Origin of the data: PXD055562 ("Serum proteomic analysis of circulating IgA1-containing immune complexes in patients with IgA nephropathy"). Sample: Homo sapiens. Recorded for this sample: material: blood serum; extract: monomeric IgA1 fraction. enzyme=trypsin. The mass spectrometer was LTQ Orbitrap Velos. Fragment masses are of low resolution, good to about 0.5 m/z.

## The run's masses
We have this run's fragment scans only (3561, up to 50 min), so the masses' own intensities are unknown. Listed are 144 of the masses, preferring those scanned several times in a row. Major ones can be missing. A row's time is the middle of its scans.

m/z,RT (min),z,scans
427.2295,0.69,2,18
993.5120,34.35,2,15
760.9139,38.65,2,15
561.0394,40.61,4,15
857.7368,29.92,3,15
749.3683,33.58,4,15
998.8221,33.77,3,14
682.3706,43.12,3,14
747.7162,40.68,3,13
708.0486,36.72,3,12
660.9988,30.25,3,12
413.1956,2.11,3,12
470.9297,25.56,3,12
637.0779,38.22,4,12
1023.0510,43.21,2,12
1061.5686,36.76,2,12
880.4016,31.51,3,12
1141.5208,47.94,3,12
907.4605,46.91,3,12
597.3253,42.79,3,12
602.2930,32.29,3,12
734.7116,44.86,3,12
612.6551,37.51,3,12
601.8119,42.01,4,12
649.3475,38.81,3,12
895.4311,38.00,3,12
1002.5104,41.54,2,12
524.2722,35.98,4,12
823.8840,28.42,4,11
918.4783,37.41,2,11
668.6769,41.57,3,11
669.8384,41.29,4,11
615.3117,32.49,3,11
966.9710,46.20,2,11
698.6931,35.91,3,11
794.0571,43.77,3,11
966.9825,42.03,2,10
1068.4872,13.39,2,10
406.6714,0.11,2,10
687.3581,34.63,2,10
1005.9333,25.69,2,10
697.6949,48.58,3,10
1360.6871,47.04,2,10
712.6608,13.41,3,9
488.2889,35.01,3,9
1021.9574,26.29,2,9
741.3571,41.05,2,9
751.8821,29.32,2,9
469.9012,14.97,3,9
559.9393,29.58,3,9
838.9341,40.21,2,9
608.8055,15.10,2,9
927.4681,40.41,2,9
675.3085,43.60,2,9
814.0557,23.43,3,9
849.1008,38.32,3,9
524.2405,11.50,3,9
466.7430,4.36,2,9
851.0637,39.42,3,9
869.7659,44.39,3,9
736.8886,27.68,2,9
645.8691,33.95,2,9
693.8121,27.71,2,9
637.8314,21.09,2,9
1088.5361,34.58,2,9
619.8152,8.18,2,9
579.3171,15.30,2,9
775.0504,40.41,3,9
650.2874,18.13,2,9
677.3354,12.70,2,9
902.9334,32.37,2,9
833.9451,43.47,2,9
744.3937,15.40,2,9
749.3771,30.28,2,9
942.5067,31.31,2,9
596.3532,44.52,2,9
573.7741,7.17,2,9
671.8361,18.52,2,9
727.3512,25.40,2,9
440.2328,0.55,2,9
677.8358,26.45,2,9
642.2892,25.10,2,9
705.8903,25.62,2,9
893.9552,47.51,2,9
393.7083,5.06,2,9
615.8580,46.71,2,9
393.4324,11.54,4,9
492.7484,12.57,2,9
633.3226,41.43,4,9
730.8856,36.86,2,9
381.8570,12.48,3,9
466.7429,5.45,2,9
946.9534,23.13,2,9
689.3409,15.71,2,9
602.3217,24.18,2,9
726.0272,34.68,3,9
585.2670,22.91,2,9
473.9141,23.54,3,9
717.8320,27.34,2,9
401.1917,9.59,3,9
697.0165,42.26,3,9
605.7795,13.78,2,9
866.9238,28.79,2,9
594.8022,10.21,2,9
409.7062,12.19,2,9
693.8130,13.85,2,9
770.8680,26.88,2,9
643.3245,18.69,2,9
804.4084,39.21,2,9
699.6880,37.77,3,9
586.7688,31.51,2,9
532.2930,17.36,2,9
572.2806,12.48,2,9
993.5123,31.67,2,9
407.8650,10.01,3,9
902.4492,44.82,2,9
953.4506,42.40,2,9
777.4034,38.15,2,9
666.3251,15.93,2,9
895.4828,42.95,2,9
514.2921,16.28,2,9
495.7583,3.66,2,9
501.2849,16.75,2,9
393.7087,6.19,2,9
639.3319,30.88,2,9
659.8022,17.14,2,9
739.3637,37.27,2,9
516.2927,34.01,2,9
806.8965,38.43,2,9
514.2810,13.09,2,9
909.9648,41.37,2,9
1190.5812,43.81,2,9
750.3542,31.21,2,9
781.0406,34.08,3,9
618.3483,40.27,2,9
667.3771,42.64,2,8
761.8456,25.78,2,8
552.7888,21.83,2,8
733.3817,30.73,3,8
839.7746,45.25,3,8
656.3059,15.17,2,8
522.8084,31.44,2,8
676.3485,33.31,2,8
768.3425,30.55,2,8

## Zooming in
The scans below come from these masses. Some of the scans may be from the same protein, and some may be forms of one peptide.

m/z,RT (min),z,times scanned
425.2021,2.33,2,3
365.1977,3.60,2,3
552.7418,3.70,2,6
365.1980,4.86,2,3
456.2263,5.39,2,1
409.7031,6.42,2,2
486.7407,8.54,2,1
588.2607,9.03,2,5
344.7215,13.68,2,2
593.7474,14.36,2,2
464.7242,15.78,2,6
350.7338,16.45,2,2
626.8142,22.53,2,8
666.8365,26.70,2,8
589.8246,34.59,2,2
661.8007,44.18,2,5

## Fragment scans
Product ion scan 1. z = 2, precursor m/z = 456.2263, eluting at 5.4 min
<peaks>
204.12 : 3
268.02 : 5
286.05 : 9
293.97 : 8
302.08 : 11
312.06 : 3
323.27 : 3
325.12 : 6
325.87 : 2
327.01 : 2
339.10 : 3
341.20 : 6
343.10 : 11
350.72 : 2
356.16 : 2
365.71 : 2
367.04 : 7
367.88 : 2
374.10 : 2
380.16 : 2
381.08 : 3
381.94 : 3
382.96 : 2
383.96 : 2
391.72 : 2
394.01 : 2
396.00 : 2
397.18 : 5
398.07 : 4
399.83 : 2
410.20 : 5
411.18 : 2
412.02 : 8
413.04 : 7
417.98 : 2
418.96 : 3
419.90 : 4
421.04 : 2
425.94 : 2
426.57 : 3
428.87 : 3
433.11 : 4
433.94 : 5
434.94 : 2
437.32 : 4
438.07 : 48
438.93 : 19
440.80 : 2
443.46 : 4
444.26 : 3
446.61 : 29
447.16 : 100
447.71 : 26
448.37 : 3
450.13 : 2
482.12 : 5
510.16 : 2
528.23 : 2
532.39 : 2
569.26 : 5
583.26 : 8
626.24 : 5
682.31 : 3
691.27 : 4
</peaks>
Labelled peaks: y(2) +GK at 204.12, y(3) +Y at 367.04, y(4) +D at 482.12, y(5) +T at 583.26, y(6) +V at 682.31, b(3)-17 at 312.06, b(4)-18 at 412.02, b(6)-17 at 691.27, parent-18^2 at 447.16, y(3) isotope at 367.88
Likeliest peptide: QTVTDYGK
Confidence in the match: confident

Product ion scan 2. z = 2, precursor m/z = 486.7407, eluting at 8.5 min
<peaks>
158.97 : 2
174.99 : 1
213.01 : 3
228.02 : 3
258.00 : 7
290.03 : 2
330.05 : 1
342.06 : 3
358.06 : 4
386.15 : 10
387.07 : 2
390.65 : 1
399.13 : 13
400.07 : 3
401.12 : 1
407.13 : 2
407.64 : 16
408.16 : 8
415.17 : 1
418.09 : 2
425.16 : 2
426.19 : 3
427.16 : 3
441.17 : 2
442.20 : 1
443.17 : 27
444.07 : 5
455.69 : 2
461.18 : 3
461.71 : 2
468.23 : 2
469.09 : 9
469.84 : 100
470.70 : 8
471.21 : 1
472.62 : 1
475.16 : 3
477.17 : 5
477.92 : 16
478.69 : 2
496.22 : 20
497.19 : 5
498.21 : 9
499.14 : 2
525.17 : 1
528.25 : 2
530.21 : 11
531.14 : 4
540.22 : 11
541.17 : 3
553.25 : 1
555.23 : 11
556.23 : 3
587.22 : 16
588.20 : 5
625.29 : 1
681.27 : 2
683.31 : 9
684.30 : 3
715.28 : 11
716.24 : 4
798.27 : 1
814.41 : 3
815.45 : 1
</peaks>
Labelled peaks: y(2) +DR at 290.03, y(6) at 715.28, y(8)^2 +GI at 443.17, b(3) +SGI at 258.00, b(7) at 683.31, parent-18^2 at 477.92, b(7) isotope at 684.30, y(6) isotope at 716.24
Likeliest peptide: SGIPQAEDR
Confidence in the match: tentative

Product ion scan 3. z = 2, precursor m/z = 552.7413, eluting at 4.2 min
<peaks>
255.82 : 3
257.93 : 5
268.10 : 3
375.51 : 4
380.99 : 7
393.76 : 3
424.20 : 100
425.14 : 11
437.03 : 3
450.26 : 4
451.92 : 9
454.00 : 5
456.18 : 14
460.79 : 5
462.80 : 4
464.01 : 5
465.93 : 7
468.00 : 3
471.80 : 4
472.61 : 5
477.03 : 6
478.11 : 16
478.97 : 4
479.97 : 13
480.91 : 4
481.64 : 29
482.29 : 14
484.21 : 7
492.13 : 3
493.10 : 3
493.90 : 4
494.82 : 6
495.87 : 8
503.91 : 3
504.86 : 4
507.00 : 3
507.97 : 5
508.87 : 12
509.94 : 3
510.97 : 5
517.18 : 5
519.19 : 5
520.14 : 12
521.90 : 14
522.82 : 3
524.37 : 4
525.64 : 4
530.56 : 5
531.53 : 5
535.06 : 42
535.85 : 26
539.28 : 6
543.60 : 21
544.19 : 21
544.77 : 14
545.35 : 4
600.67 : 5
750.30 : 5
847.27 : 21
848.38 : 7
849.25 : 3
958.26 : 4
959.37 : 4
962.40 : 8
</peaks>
Labelled peaks: y(4) at 484.21, y(6) +HE at 750.30, y(7) +P at 847.27, y(7)^2 at 424.20, y(8) +D at 962.40, y(8)^2 at 481.64, b(3) +AAD at 257.93, b(5) +PH at 492.13, b(9) at 958.26, b(9)^2 at 479.97, parent-18^2 at 543.60, y(7) isotope at 848.38
Likeliest peptide: AADPHECYAK
Confidence in the match: confident

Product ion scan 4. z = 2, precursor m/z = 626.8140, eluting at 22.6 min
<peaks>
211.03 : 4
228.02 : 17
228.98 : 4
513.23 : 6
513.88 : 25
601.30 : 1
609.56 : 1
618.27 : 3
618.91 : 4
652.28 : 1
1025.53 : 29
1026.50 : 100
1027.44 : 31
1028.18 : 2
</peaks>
Labelled peaks: y(5) at 652.28, y(8) +PYL at 1025.53, y(8)^2 at 513.23, b(2) +VQ at 228.02, b(5) +PYL at 601.30, b(2)-17 at 211.03
Likeliest peptide: VQPYLDDFQK
Confidence in the match: tentative

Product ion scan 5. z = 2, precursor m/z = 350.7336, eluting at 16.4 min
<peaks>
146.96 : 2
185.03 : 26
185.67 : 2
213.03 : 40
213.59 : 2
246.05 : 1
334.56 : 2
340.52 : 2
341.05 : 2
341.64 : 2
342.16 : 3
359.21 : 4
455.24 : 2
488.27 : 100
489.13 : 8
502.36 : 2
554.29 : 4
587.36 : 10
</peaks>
Labelled peaks: y(6) at 587.36, y(2)-18 at 213.03, parent-18^2 at 341.64
Likeliest peptide: LLAATVL
Confidence in the match: tentative

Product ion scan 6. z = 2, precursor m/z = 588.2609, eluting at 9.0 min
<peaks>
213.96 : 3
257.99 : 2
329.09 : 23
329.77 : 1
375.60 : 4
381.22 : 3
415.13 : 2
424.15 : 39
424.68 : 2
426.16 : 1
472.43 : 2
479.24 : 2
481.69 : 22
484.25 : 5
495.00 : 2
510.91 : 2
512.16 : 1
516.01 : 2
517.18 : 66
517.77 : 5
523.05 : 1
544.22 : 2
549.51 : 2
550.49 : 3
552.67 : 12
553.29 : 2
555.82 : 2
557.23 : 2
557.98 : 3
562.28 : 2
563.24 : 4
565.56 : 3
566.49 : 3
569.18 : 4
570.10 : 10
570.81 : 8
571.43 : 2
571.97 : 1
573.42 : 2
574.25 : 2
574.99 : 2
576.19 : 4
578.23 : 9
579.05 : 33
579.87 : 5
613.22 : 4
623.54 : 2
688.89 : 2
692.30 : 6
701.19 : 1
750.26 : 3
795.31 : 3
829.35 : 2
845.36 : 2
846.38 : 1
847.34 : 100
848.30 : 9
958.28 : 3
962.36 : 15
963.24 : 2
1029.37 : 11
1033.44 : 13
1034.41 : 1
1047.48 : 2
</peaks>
Relative to scan 3, the neutral mass is about 71.04 Da heavier. Shared peaks include that scan's y(4), y(6), y(7), y(7)^2, y(8) and y(8)^2. Shifted by that mass: that scan's b(3) to 329.09 (b(4) here), b(5) to 563.24 (b(6) here), b(9) to 1029.37 (b(10) here).
Labelled peaks: y(3) +YAK at 381.22, y(4) +C at 484.25, y(5) +E at 613.22, y(6) +H at 750.26, y(6)^2 at 375.60, y(7) +P at 847.34, y(7)^2 at 424.15, y(8) +D at 962.36, y(8)^2 at 481.69, y(9) +A at 1033.44, y(9)^2 at 517.18, y(10)^2 +A at 552.67, b(3) +AAA at 213.96, b(4) +D at 329.09, b(6) +PH at 563.24, b(7) +E at 692.30, b(8) +C at 795.31, b(9) +Y at 958.28, b(10) +A at 1029.37, y(7)-18^2 at 415.13, parent-18^2 at 579.05, y(7) isotope at 848.30, y(8) isotope at 963.24, y(9) isotope at 1034.41
Likeliest peptide: AAADPHECYAK
Confidence in the match: confident

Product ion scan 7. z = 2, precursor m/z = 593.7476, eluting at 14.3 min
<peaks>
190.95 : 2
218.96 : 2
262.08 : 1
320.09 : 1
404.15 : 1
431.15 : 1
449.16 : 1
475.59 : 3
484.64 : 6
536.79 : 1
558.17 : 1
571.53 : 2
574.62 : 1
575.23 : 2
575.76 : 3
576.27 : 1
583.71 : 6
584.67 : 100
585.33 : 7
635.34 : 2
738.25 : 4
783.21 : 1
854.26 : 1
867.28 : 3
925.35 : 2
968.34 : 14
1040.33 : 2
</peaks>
Labelled peaks: y(2) +DK at 262.08, y(4) +AA at 404.15, y(7) +CCQ at 738.25, y(8) +E at 867.28, y(9) +T at 968.34, y(9)^2 at 484.64, b(2) +AF at 218.96, b(3) +T at 320.09, b(4) +E at 449.16, b(7) +CCQ at 783.21, b(8) +A at 854.26, b(9) +A at 925.35, b(10) +D at 1040.33, y(9)-18^2 at 475.59, b(4)-18 at 431.15, parent-18^2 at 584.67
Likeliest peptide: AFTECCQAADK
Confidence in the match: confident

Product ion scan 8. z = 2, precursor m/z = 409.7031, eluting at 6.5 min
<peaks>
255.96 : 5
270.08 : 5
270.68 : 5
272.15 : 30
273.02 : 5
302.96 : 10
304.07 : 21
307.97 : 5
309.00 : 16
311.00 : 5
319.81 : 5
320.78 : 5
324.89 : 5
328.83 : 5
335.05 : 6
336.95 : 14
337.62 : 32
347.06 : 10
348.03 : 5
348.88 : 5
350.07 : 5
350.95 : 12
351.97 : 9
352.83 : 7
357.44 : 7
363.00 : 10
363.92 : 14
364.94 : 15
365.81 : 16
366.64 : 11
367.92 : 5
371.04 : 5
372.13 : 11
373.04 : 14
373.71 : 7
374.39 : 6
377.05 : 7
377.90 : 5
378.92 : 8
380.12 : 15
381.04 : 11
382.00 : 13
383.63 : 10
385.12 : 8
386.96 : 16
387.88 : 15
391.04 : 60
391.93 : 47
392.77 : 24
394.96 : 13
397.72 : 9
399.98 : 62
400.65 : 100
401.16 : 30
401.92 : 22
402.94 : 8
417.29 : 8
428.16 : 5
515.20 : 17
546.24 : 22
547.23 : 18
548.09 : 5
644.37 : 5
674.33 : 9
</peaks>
Labelled peaks: y(2) +PR at 272.15, parent-18^2 at 400.65
Likeliest peptide: SSVSDAPR
Confidence in the match: tentative
Also possible: GTIENER, doubtful
More than one sequence is compatible with the scan.

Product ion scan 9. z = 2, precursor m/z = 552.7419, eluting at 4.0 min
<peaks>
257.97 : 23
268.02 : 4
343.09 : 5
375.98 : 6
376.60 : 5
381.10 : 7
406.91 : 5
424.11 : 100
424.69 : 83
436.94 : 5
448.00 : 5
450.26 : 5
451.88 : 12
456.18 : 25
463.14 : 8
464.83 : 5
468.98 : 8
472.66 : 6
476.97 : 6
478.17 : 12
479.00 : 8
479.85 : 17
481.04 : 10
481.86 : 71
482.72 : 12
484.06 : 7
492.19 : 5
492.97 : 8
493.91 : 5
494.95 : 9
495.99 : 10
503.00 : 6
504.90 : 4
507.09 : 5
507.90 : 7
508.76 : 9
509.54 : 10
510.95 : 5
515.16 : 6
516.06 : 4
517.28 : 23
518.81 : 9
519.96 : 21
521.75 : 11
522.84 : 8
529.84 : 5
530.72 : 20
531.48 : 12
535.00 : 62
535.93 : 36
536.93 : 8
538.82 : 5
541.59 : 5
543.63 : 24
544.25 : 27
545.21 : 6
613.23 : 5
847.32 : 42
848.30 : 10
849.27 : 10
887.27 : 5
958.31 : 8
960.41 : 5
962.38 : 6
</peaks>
Same precursor as scan 3 and at about the same time. The peaks in common include scan 3's b(3), b(5), b(9), b(9)^2, y(7), y(7)^2, y(8) and y(8)^2.
Labelled peaks: y(3) +YAK at 381.10, y(5) +EC at 613.23, y(7) +PH at 847.32, y(7)^2 at 424.11, y(8) +D at 962.38, y(8)^2 at 481.86, y(9)^2 +A at 517.28, b(3) +AAD at 257.97, b(5) +PH at 492.19, b(8) +ECY at 887.27, b(9) +A at 958.31, b(9)^2 at 479.85, parent-18^2 at 543.63, y(7) isotope at 848.30
Likeliest peptide: AADPHECYAK
Confidence in the match: confident

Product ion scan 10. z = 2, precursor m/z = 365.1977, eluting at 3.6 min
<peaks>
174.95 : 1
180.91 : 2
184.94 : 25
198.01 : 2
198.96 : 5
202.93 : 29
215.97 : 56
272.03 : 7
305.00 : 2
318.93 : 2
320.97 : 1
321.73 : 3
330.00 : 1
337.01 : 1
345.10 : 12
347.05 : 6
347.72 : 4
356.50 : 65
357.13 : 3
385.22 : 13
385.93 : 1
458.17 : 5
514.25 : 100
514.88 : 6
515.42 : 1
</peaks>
Labelled peaks: no ion series assigned
Likeliest peptide: no confident match

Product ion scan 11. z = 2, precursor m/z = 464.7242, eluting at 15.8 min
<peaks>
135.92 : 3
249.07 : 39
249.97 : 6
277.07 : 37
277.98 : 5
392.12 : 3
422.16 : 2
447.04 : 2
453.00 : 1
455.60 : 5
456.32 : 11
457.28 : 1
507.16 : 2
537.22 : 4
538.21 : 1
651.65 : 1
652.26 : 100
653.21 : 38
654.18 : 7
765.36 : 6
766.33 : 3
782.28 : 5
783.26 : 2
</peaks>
Labelled peaks: y(3) +FQK at 422.16, y(4) +D at 537.22, y(5) +D at 652.26, b(2) +YL at 277.07, b(3) +D at 392.12, b(4) +D at 507.16, b(5) +F at 654.18, b(6) +Q at 782.28, a(2) at 249.07, parent-18^2 at 455.60, y(4) isotope at 538.21, y(5) isotope at 653.21, b(6) isotope at 783.26
Likeliest peptide: YLDDFQK
Confidence in the match: confident

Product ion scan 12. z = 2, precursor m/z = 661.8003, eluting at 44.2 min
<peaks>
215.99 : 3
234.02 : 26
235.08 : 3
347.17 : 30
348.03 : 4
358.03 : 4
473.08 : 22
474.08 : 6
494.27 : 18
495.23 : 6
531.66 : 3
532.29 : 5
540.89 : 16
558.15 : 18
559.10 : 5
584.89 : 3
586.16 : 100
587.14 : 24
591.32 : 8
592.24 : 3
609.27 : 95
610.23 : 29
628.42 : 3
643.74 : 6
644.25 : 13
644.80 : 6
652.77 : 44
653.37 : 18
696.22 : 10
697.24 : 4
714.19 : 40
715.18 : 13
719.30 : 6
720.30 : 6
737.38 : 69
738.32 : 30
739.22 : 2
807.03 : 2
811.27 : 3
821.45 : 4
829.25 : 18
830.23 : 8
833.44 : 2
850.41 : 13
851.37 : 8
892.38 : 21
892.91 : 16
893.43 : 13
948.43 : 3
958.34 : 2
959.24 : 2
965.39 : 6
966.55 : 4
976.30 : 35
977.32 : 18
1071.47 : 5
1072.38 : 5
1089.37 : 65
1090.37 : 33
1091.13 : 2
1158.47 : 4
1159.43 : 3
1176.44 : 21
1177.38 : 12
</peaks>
Labelled peaks: y(6) at 738.32, y(7)-18 at 833.44, y(8)-18 at 948.43, b(7)-18 at 829.25, b(8)-17 at 958.34, b(9)-17 at 1071.47, b(10)-17 at 1158.47, parent-18^2 at 652.77, y(6) isotope at 739.22, b(7)-18 isotope at 830.23, b(10)-17 isotope at 1159.43
Likeliest peptide: AREDIDM[+15.9949]QLSE
Confidence in the match: doubtful

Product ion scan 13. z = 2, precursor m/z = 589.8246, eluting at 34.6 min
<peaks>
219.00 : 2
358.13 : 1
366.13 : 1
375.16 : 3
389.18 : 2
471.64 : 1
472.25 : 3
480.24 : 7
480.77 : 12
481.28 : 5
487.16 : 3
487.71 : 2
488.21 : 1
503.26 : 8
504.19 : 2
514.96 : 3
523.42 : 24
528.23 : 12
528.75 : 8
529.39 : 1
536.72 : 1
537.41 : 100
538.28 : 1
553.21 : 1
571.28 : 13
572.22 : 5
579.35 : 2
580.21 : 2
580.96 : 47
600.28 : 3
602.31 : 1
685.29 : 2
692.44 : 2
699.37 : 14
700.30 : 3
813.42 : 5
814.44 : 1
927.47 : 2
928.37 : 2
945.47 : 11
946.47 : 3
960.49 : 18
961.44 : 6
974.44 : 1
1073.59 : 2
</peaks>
Labelled peaks: y(2) +LS at 219.00, y(3) +F at 366.13, y(4) +N at 480.24, b(5) at 487.16, b(6) +L at 600.28, b(7) +V at 699.37, b(8) +N at 813.42, b(9) +F at 960.49, b(9)^2 at 480.77, b(10) +L at 1073.59, b(10)^2 at 537.41, b(10)-18^2 at 528.23, parent-18^2 at 580.96, b(7) isotope at 700.30, b(8) isotope at 814.44
Likeliest peptide: KAGTELVNFLS
Confidence in the match: confident

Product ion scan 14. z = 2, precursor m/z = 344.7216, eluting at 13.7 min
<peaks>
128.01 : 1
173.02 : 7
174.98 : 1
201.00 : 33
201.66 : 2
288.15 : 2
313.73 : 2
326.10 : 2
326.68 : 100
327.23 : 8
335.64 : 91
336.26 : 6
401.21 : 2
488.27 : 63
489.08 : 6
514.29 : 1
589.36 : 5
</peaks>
Labelled peaks: no ion series assigned
Likeliest peptide: unassigned

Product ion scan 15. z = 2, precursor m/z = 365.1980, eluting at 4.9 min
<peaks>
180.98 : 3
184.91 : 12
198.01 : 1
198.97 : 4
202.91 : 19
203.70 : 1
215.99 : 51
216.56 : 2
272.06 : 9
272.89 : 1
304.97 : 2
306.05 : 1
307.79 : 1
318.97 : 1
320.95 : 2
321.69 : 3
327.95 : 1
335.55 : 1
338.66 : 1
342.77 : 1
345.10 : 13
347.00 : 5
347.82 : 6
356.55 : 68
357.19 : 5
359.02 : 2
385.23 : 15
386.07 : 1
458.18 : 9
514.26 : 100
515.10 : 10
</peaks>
Labelled peaks: y(6)^2 at 321.69, b(2) +SP at 184.91, b(4) +SS at 359.02, b(3) or y(2) at 272.06, y(4) or b(5) at 458.18
Likeliest peptide: SPSSVPR
Confidence in the match: doubtful

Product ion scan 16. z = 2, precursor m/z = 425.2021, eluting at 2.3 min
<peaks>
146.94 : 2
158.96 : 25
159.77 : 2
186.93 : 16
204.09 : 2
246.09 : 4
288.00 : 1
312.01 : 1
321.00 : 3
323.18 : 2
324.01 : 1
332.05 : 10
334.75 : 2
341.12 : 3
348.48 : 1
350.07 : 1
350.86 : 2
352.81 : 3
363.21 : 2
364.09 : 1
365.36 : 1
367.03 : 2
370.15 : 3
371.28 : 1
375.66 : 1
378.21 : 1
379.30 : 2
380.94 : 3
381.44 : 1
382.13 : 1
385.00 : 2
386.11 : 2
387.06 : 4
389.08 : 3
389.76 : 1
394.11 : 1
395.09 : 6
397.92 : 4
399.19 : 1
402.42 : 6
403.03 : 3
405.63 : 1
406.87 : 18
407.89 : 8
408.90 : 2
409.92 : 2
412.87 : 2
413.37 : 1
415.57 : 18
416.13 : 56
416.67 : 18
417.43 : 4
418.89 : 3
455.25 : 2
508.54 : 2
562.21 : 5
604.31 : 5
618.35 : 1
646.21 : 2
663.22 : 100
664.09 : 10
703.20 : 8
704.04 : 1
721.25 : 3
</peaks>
Labelled peaks: y(1) +K at 146.94, y(6) at 663.22, y(6)^2 at 332.05, b(2) +VS at 186.93, b(4) +SE at 403.03, b(7) +GNE at 703.20, y(6)-17 at 646.21, a(2) at 158.96, a(3) at 246.09, parent-18^2 at 416.13, y(6) isotope at 664.09, b(7) isotope at 704.04
Likeliest peptide: VSSEGNEK
Confidence in the match: fairly confident

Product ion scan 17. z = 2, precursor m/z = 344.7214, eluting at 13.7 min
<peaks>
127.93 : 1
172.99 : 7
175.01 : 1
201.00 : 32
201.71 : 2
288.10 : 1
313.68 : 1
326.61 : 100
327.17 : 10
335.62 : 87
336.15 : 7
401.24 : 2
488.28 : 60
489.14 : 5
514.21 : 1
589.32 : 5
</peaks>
Labelled peaks: b(4)^2 or y(2)-17 at 201.00, parent-18^2 at 335.62
Likeliest peptide: AKVTAAK
Confidence in the match: doubtful

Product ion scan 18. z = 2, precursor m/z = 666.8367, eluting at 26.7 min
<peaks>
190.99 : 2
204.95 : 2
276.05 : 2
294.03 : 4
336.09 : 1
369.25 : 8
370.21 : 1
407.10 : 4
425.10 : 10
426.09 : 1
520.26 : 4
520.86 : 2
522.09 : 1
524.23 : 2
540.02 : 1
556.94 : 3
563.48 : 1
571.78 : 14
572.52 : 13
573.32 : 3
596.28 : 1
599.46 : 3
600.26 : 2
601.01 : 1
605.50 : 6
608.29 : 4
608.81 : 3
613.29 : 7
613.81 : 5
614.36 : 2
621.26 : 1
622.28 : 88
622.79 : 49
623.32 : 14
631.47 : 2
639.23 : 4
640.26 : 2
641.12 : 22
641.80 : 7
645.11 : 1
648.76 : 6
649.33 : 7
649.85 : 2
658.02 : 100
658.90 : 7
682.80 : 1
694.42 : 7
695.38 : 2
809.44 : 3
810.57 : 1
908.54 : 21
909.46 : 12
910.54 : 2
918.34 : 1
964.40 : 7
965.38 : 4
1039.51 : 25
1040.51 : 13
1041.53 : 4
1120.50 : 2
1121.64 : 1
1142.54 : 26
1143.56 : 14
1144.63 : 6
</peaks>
Labelled peaks: y(2) +TA at 190.99, y(3) +C at 294.03, y(4) +M at 425.10, y(5) +V at 524.23, y(6) +D at 639.23, y(9) +PEV at 964.40, y(10) +R at 1120.50, b(3) +LVR at 369.25, b(6) +PEV at 694.42, b(7) +D at 809.44, b(8) +V at 908.54, b(9) +M at 1039.51, b(9)^2 at 520.26, b(10) +C at 1142.54, b(10)^2 at 571.78, b(11)^2 +T at 622.28, y(4)-18 at 407.10, parent-18^2 at 658.02, b(3) isotope at 370.21, y(4) isotope at 426.09, b(6) isotope at 695.38, b(7) isotope at 810.57, b(8) isotope at 909.46, y(9) isotope at 965.38, b(9) isotope at 1040.51, y(10) isotope at 1121.64, b(10) isotope at 1143.56
Likeliest peptide: LVRPEVDVMCTA
Confidence in the match: confident

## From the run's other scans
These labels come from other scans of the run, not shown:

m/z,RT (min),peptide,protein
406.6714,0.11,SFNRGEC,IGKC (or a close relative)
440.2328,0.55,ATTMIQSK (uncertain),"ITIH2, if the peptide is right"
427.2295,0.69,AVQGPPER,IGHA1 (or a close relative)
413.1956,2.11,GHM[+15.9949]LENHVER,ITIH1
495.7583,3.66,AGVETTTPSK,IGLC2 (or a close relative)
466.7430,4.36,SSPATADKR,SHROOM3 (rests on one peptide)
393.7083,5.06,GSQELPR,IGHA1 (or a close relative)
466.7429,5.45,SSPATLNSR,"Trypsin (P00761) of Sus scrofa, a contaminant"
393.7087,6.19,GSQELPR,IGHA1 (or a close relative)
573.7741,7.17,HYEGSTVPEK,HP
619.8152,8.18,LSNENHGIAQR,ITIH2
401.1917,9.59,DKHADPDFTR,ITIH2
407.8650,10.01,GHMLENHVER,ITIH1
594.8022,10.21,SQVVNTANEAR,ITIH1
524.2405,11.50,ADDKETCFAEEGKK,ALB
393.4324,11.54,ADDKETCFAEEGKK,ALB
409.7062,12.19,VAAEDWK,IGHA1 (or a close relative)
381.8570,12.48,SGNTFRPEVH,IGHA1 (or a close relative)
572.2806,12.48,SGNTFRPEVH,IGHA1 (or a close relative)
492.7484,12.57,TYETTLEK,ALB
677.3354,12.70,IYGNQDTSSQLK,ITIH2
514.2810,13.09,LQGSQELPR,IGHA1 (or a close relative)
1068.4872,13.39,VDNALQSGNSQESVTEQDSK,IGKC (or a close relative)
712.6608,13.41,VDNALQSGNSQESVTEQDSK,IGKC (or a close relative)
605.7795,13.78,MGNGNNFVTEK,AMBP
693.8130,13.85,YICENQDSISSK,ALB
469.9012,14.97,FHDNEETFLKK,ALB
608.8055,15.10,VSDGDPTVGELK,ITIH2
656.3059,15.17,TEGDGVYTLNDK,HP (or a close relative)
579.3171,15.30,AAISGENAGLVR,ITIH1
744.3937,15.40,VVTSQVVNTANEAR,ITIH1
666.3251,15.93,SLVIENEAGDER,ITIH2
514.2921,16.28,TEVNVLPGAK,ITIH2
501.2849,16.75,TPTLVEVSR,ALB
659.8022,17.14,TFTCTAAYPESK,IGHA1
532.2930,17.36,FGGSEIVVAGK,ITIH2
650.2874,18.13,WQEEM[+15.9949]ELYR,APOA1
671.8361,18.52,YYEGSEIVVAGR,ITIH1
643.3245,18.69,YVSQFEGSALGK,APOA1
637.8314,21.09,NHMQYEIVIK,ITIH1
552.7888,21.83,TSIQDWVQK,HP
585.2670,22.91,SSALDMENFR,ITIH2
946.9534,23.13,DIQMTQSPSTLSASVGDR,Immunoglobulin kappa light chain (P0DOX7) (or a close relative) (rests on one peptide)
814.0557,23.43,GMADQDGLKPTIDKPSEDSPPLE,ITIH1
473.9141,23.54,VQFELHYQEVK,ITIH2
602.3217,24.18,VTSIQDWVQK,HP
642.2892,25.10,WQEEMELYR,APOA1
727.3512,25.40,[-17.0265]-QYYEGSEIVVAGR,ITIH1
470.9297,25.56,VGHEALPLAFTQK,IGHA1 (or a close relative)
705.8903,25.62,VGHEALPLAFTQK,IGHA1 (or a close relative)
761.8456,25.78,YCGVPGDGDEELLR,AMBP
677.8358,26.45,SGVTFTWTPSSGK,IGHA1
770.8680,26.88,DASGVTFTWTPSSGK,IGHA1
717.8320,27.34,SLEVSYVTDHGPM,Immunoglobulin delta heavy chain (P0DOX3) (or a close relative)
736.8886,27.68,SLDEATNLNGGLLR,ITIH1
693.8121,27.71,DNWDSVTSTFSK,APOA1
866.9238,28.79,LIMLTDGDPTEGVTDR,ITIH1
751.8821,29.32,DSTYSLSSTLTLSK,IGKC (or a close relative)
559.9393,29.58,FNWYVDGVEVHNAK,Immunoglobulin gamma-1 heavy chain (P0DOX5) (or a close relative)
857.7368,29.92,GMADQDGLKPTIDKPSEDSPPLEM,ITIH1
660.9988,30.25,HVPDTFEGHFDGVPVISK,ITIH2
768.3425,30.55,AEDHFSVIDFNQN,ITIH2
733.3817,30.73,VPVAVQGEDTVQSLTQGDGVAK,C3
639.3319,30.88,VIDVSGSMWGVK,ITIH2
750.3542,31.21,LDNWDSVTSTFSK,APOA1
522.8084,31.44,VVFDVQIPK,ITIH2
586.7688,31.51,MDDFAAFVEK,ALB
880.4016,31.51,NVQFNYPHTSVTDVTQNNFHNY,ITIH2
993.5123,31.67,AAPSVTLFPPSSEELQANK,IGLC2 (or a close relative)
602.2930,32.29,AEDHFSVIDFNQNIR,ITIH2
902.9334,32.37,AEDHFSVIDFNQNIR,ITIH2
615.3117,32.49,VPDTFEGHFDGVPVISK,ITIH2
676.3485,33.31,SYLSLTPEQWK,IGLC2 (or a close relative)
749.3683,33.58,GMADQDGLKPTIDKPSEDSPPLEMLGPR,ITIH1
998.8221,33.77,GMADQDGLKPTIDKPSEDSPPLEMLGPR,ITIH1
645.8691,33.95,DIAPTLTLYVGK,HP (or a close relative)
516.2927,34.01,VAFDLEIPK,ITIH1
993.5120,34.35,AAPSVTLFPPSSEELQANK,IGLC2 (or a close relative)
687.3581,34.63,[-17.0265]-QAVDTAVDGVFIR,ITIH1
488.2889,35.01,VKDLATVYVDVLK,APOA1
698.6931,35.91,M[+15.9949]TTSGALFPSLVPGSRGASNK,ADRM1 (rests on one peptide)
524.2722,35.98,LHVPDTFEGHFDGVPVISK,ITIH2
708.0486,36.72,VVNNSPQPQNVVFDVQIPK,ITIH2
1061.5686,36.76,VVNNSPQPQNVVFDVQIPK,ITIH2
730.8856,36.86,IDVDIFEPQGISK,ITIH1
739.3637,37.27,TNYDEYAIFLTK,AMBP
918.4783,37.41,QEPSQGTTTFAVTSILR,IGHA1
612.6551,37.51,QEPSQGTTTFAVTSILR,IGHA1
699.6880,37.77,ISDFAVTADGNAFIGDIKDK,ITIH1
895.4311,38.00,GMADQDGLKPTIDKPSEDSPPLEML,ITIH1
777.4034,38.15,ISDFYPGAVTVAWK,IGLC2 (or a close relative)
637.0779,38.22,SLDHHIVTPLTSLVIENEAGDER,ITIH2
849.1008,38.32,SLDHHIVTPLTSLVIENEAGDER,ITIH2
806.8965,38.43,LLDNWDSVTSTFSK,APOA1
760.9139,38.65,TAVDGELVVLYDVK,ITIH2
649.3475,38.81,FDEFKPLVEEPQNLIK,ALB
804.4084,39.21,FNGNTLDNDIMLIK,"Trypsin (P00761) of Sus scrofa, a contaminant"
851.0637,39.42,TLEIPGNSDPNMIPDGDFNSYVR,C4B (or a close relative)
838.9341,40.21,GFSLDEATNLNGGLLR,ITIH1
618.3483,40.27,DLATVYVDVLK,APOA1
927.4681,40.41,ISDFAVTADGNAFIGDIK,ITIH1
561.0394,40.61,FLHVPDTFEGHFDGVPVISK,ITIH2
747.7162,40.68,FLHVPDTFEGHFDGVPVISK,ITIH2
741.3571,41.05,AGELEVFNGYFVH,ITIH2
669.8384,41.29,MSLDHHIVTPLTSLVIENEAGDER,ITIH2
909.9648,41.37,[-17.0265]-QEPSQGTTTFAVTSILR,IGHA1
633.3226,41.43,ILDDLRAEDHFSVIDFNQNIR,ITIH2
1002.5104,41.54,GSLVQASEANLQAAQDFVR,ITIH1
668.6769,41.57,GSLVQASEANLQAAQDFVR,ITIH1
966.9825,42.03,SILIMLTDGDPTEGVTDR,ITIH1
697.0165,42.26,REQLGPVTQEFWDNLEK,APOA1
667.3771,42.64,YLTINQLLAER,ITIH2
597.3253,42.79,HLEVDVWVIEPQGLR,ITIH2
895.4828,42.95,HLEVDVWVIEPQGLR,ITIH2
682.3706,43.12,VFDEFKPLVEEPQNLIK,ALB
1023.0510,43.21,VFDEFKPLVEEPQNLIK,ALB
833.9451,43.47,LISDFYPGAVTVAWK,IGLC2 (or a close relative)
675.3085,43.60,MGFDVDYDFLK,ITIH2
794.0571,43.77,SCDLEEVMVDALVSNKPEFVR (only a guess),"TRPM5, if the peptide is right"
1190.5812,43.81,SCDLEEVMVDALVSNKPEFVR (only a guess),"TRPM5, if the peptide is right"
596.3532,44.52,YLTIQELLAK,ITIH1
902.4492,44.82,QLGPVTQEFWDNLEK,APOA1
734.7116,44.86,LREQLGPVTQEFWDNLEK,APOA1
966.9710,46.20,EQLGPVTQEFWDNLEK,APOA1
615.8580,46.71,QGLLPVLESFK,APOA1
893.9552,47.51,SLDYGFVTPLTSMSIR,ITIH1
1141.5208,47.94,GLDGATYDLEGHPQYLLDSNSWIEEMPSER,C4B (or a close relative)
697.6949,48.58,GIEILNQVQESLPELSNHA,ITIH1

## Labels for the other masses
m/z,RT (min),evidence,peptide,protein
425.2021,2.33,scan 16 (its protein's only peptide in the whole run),VSSEGNEK,REV3L (rests on one peptide)
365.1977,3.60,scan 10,not assigned,-
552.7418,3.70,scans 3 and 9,AADPHECYAK,ALB
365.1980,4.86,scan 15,SPSSVPR (only a guess),-
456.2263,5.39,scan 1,QTVTDYGK,APOA2
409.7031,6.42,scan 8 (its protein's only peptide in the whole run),SSVSDAPR (only a guess),"IER5, if the peptide is right (rests on one peptide)"
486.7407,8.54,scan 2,SGIPQAEDR (only a guess),"SYNE1, if the peptide is right"
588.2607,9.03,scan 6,AAADPHECYAK,ALB
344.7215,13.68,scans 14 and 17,AKVTAAK (only a guess),"SYNE1, if the peptide is right"
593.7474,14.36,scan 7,AFTECCQAADK,ALB
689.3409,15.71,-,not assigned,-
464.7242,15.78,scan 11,YLDDFQK,APOA1
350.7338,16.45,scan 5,LLAATVL (only a guess),"APOA2 (or a close relative), if the peptide is right"
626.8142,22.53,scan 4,VQPYLDDFQK (uncertain),"APOA1, if the peptide is right"
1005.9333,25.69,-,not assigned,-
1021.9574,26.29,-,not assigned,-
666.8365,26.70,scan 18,LVRPEVDVMCTA,ALB
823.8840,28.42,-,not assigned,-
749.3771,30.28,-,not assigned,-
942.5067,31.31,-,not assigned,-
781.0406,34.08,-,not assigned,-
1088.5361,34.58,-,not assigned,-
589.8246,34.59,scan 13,KAGTELVNFLS,APOA2
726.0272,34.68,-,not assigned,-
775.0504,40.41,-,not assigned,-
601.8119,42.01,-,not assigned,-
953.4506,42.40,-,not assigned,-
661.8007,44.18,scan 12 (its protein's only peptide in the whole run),AREDIDM[+15.9949]QLSE (only a guess),"FAM186A, if the peptide is right (rests on one peptide)"
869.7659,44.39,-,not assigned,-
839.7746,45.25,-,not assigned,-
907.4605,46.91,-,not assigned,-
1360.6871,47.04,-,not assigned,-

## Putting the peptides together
- Scans 1 and 13: 2 peptides of Apolipoprotein A-II (APOA2, P02652). These scans cover residues 39-46 and 78-88 of its 100 residues. Scan 5 may belong here too.
- Scans 3, 6, 7, 9 and 18: 4 peptides of Albumin (ALB, P02768). These scans cover residues 139-150, 188-198 and 386-396 of its 609 residues.